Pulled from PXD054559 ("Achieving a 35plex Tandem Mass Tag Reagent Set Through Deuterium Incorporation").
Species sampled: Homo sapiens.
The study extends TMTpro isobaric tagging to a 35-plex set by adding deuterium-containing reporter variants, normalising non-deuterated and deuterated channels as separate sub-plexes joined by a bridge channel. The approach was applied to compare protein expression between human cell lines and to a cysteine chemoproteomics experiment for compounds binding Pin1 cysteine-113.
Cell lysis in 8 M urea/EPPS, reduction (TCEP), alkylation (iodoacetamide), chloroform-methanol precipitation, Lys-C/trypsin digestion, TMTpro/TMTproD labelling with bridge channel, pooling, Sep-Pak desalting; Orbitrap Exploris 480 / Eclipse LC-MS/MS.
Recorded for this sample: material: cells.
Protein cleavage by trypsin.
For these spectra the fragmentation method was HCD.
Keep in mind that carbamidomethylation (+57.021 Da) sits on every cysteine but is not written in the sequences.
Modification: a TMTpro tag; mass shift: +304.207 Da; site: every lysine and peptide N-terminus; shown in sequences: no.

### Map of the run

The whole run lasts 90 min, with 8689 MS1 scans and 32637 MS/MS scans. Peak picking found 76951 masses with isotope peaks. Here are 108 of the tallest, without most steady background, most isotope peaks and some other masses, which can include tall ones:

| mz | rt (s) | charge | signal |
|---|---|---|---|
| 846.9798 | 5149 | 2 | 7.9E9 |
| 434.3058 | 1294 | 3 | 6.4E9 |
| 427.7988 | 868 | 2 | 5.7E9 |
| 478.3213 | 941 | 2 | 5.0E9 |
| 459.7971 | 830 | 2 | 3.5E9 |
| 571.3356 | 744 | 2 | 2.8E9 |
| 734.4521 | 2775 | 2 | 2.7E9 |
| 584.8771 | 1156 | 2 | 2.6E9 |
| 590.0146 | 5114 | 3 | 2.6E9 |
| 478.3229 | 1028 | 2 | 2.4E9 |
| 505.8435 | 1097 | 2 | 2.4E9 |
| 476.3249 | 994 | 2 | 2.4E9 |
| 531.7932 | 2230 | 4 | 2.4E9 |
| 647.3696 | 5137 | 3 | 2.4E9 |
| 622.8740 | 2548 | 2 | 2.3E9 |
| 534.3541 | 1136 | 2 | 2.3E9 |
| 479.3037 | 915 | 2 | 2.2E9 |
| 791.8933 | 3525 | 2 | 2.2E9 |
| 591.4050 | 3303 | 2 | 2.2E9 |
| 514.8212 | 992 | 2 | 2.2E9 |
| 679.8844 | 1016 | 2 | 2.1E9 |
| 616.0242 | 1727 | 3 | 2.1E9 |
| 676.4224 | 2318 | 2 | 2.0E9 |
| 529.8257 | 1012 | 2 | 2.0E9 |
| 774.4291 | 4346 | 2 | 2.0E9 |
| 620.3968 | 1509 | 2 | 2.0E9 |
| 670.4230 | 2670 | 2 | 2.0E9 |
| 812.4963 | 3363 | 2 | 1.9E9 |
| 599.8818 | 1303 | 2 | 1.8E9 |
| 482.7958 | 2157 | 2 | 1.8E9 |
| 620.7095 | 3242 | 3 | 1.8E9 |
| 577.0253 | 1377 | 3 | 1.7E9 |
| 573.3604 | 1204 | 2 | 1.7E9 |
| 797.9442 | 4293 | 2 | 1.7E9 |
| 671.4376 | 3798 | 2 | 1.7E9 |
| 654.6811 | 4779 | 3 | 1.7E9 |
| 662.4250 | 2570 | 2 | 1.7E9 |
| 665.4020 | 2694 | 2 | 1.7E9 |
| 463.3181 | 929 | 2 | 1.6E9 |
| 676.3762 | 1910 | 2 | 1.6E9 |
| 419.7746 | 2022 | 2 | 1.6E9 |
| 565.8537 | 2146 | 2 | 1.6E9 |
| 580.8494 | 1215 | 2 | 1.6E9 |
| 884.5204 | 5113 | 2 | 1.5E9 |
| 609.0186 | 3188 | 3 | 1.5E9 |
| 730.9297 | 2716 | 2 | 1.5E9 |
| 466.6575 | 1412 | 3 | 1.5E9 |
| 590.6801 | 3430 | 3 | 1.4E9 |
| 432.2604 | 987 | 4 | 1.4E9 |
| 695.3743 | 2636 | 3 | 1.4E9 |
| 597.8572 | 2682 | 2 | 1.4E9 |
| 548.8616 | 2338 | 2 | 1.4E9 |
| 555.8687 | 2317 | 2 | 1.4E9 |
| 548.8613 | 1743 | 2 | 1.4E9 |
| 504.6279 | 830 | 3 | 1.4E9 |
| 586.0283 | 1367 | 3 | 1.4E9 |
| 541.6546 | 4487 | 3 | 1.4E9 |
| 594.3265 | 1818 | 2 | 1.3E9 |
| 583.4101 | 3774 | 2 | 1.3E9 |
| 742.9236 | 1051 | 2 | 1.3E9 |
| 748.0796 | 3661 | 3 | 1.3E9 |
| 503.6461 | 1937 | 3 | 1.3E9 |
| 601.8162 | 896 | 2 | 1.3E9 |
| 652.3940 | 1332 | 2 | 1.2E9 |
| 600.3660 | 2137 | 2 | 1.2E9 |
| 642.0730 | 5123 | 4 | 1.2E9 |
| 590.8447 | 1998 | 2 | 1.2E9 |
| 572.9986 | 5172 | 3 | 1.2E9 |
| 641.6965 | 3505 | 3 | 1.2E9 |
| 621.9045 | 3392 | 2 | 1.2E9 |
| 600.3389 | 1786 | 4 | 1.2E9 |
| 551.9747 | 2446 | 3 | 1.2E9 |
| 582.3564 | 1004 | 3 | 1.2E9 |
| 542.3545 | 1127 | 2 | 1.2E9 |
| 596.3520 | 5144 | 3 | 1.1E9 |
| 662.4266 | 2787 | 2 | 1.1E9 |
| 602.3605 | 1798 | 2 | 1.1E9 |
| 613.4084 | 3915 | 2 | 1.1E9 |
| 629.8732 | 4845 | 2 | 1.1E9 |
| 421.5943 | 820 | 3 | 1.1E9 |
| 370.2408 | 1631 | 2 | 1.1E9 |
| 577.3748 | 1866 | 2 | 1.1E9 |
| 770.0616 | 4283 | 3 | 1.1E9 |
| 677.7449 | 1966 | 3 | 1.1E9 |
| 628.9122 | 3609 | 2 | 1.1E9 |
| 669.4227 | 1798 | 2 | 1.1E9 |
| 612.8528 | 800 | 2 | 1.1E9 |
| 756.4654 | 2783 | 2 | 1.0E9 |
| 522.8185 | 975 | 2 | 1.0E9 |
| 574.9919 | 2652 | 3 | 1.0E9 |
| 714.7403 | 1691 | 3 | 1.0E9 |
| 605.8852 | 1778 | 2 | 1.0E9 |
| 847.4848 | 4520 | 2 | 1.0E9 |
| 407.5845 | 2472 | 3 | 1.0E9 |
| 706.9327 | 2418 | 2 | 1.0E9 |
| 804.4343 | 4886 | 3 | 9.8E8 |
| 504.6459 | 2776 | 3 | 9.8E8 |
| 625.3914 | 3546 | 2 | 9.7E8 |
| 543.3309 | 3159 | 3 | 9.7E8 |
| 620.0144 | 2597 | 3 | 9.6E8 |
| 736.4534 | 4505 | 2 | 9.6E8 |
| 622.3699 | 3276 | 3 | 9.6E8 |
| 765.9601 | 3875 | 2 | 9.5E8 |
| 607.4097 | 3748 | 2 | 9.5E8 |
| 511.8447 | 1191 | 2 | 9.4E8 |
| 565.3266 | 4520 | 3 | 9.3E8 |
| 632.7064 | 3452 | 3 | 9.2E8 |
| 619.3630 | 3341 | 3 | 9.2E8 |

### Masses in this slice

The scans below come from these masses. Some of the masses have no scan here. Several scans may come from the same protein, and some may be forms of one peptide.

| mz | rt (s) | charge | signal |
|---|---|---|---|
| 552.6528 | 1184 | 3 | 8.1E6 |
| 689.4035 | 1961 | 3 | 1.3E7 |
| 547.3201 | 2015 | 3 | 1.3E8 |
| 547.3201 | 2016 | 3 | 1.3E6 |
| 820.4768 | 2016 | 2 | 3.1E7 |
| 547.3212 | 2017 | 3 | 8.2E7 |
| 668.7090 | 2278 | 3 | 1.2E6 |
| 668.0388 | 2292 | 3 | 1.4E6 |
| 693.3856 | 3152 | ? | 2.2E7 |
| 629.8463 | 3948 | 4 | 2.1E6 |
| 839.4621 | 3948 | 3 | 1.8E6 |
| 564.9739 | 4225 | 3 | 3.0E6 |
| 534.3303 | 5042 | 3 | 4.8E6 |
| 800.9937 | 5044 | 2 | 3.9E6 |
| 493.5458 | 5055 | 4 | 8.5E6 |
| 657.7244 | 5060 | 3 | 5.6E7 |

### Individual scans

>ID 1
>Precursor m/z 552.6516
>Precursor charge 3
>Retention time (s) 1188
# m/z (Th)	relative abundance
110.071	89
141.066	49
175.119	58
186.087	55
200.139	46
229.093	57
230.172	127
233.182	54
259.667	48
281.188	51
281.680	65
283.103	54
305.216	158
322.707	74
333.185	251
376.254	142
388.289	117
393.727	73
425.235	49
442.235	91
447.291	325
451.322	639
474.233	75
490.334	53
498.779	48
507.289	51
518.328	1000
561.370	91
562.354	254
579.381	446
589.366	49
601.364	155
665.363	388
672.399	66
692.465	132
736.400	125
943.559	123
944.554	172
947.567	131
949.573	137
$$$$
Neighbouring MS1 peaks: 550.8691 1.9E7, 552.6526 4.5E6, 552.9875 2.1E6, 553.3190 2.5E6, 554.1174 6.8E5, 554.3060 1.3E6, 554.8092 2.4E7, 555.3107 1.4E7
First choice: AAAM[Oxidation]ANNLQK
Certainty: 99%
What each peak is: internal-AN (186.087); internal-NN (229.093); y2-NH3(2+) (281.680); cleaved tag (305.216); b1 (376.254); b2 (447.291); y1 (451.322); a3 (490.334); b3 (518.328); y2-H2O (561.370); y2-NH3 (562.354); y2 (579.381); b4-CH4SO (601.364); b4 (665.363); b5-CH4SO (672.399); y3 (692.465); b5 (736.400)

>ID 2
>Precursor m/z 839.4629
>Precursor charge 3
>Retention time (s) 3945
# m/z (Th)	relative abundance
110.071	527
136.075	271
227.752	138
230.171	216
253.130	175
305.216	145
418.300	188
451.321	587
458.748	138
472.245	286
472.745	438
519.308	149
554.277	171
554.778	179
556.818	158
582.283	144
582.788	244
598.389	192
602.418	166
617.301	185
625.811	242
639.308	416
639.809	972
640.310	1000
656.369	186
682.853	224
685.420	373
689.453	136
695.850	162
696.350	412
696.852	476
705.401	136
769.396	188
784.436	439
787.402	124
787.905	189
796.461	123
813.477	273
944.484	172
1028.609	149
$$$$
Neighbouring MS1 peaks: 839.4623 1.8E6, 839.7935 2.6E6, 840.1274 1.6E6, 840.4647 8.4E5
First choice: VDHTGEYGNLVTIQSFK
Certainty: 99%
What each peak is: H immonium (110.071); Y immonium (136.075); cleaved tag (305.216); y1 (451.321); b6(2+) (472.245); b2 (519.308); b8(2+) (582.283); y2 (598.389); b9(2+) (639.308); b3 (656.369); y3 (685.420); b10(2+) (695.850); b12-NH3(2+) (787.402); b12-NH3(2+) M+1 (787.905); y4-NH3 (796.461); y4 (813.477)

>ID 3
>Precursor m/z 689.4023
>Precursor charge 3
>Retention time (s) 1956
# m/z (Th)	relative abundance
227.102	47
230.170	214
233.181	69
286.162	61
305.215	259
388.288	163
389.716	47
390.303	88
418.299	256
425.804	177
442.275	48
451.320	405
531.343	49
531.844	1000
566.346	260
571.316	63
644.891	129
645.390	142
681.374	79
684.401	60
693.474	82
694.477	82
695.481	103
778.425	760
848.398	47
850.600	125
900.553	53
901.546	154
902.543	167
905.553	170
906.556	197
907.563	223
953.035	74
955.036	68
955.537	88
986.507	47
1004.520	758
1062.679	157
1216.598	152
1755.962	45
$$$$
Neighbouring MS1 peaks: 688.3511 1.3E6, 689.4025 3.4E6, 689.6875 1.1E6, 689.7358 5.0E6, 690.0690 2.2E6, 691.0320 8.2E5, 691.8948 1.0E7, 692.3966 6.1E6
First choice: LKPDPEPDDK
Certainty: 99%
What each peak is: internal-PE (227.102); cleaved tag (305.215); y4(2+) (389.716); a1 (390.303); b1 (418.299); b2(2+) (425.804); y1 (451.320); b4(2+) (531.844); y2 (566.346); b6(2+) (644.891); internal-KPD (645.390); y3 (681.374); y4 (778.425); b2 (850.600); y6-H2O (986.507); y6 (1004.520); b4 (1062.679); y8 (1216.598)

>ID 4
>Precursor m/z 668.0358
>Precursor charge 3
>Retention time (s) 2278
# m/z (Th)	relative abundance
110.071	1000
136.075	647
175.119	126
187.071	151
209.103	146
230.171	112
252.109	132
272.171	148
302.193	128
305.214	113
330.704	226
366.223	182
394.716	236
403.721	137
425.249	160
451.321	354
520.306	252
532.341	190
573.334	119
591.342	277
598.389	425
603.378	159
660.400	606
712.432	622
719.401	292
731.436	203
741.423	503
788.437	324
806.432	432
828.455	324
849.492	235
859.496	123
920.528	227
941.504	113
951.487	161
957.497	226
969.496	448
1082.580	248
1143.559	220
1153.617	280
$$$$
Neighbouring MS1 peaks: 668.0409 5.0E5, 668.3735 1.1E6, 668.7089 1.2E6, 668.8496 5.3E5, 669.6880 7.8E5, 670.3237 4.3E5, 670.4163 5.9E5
First choice: SQAQSYIAHNFK
Certainty: 99%
What each peak is: H immonium (110.071); Y immonium (136.075); internal-AH (209.103); internal-HN (252.109); cleaved tag (305.214); y4(2+) (425.249); y1 (451.321); b2 (520.306); b3-H2O (573.334); b3 (591.342); y2 (598.389); y3 (712.432); b4 (719.401); b5 (806.432); y4 (849.492); y5 (920.528); a6 (941.504); b6-H2O (951.487); b6 (969.496); b7 (1082.580); b8 (1153.617)

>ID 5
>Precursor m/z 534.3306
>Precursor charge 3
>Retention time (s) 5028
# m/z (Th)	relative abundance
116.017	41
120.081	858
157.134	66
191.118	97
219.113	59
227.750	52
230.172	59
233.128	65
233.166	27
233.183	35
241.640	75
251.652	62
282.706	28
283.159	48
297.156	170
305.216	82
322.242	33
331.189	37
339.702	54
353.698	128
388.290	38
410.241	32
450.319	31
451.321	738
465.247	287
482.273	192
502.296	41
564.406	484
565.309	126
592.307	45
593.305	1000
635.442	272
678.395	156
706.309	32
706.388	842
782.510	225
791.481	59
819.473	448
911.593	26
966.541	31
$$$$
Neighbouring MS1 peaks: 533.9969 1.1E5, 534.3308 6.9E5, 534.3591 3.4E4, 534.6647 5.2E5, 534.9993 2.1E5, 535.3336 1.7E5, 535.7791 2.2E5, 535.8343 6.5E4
First choice: CQLLFALK
Certainty: 99%
What each peak is: F immonium (120.081); internal-FA-CO (191.118); internal-FA (219.113); y2(2+) (282.706); cleaved tag (305.216); y1 (451.321); b1 (465.247); y2 (564.406); a2 (565.309); b2 (593.305); y3 (635.442); a3 (678.395); b3 (706.388); y4 (782.510); a4 (791.481); b4 (819.473); b5 (966.541)

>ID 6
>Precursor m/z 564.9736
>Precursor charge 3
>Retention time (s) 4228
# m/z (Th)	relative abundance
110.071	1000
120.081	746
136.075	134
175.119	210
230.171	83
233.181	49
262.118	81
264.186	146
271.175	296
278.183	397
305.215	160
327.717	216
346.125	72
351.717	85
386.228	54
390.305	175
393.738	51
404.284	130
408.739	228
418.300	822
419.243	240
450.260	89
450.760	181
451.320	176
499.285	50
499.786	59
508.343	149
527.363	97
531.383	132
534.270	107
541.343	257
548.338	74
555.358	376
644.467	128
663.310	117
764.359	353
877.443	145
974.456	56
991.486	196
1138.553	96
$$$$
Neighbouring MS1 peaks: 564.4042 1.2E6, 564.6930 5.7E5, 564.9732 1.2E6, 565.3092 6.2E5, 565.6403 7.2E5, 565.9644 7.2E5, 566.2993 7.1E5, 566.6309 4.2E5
First choice: LHFNITEDMLR
Certainty: 99%
What each peak is: H immonium (110.071); F immonium (120.081); y1 (175.119); internal-FN (262.118); y2-NH3 (271.175); b2(2+) (278.183); cleaved tag (305.215); internal-TED (346.125); b3(2+) (351.717); a1 (390.305); b4(2+) (408.739); b1 (418.300); y3 (419.243); a2 (527.363); y4 (534.270); b2 (555.358); y5 (663.310); y6 (764.359); y7 (877.443); y8-NH3 (974.456); y8 (991.486); y9 (1138.553)

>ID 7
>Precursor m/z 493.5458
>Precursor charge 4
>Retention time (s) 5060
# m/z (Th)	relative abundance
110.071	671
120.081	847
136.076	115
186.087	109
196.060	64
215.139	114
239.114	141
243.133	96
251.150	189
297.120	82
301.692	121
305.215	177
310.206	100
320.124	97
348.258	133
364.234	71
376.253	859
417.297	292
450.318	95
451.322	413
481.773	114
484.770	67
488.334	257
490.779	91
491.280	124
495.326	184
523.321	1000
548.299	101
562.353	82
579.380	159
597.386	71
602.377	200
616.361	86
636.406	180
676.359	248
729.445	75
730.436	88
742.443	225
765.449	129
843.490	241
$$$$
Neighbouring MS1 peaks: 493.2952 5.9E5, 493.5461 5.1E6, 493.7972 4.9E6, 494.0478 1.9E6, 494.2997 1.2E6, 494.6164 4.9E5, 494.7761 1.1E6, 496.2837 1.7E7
First choice: AFLEILHTYQK
Certainty: 99%
What each peak is: H immonium (110.071); F immonium (120.081); Y immonium (136.076); internal-LE-CO (215.139); internal-HT (239.114); internal-LE (243.133); internal-LH (251.150); cleaved tag (305.215); a1 (348.258); internal-ILH (364.234); b1 (376.253); y1 (451.322); y5-H2O(2+) (481.773); y5(2+) (490.779); a2 (495.326); b2 (523.321); y2-NH3 (562.353); y2 (579.380); b3 (636.406); y3 (742.443); b4 (765.449); y4 (843.490)

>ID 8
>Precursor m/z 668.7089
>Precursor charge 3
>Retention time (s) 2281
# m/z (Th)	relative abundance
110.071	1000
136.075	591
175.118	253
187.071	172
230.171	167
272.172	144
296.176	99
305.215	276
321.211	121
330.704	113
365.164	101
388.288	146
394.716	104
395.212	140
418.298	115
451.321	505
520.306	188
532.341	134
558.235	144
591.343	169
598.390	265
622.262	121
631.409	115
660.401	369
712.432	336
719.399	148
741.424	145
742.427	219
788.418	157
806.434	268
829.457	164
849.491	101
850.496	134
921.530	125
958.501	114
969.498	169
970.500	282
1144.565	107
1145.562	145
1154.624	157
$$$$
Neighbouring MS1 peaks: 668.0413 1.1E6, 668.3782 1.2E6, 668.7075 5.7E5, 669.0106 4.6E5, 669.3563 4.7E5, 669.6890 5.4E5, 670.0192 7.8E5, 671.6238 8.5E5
First choice: SQAQSYIAHNFK picked at isotope +2
Certainty: 99%
What each peak is: H immonium (110.071); Y immonium (136.075); cleaved tag (305.215); y1 (451.321); b2 (520.306); b3 (591.343); y2 (598.390); y3 (712.432); b4 (719.399); b5-H2O (788.418); b5 (806.434); y4 (849.491); y4 M+1 (850.496); b6 (969.498); b6 M+1 (970.500)

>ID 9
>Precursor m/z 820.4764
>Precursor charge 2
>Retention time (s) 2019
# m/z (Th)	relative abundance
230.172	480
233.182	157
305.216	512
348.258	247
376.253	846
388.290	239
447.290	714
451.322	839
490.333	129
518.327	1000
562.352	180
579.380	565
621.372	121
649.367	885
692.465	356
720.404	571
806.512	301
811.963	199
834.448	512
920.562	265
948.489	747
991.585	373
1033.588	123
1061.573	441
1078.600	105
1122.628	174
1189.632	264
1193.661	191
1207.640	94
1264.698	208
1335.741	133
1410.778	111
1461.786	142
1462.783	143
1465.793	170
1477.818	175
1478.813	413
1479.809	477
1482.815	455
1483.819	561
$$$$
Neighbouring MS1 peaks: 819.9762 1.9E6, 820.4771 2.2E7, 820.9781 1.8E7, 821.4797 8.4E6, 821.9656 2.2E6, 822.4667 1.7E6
Relative to scan 1, this peptide measures about 15.99 Da lighter. Shared peaks include that scan's b1, b2, b3, y1, y2 and y3. Shifted by that mass: scan 1's b4 to 649.367, b5 to 720.404.
First choice: AAAMANNLQK
Certainty: 99%
What each peak is: cleaved tag (305.216); a1 (348.258); b1 (376.253); b2 (447.290); y1 (451.322); a3 (490.333); b3 (518.327); y2-NH3 (562.352); y2 (579.380); a4 (621.372); b4 (649.367); y3 (692.465); b5 (720.404); y4 (806.512); p-NH3(2+) (811.963); b6 (834.448); b7 (948.489); y6 (991.585); b8 (1061.573); y7 (1122.628); b9 (1189.632); y8 (1193.661); y9 (1264.698)

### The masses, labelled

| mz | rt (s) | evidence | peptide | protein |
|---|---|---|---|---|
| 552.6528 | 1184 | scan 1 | AAAM[Oxidation]ANNLQK | RBM39 |
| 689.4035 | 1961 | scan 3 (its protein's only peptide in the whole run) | LKPDPEPDDK | PSME3IP1 (rests on one peptide) |
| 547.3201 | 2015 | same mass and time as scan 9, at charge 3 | AAAMANNLQK | RBM39 |
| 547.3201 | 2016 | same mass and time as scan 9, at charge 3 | AAAMANNLQK | RBM39 |
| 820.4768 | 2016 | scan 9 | AAAMANNLQK | RBM39 |
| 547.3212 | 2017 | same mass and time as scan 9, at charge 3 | AAAMANNLQK | RBM39 |
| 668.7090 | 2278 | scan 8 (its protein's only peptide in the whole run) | SQAQSYIAHNFK picked at isotope +2 | KBTBD7 (rests on one peptide) |
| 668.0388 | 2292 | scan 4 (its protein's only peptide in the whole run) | SQAQSYIAHNFK | KBTBD7 (rests on one peptide) |
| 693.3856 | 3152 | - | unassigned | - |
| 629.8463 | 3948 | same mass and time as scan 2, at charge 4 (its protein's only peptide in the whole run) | VDHTGEYGNLVTIQSFK | ATM (rests on one peptide) |
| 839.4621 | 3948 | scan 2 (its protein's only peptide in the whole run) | VDHTGEYGNLVTIQSFK | ATM (rests on one peptide) |
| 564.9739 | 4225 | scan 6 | LHFNITEDMLR | RBM39 (or a close relative) |
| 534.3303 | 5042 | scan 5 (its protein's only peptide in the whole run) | CQLLFALK | NUDT16L1 (rests on one peptide) |
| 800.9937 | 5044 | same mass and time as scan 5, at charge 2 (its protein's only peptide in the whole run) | CQLLFALK | NUDT16L1 (rests on one peptide) |
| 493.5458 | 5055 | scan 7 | AFLEILHTYQK | SIN3A |
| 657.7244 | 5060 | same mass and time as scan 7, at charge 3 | AFLEILHTYQK | SIN3A |

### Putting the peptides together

- Scans 1, 6 and 9: 2 peptides of RNA-binding protein 39 (RBM39, Q14498). These scans cover residues 235-244 and 257-267 of its 530 residues. 1 of the peptides could also come from a close relative.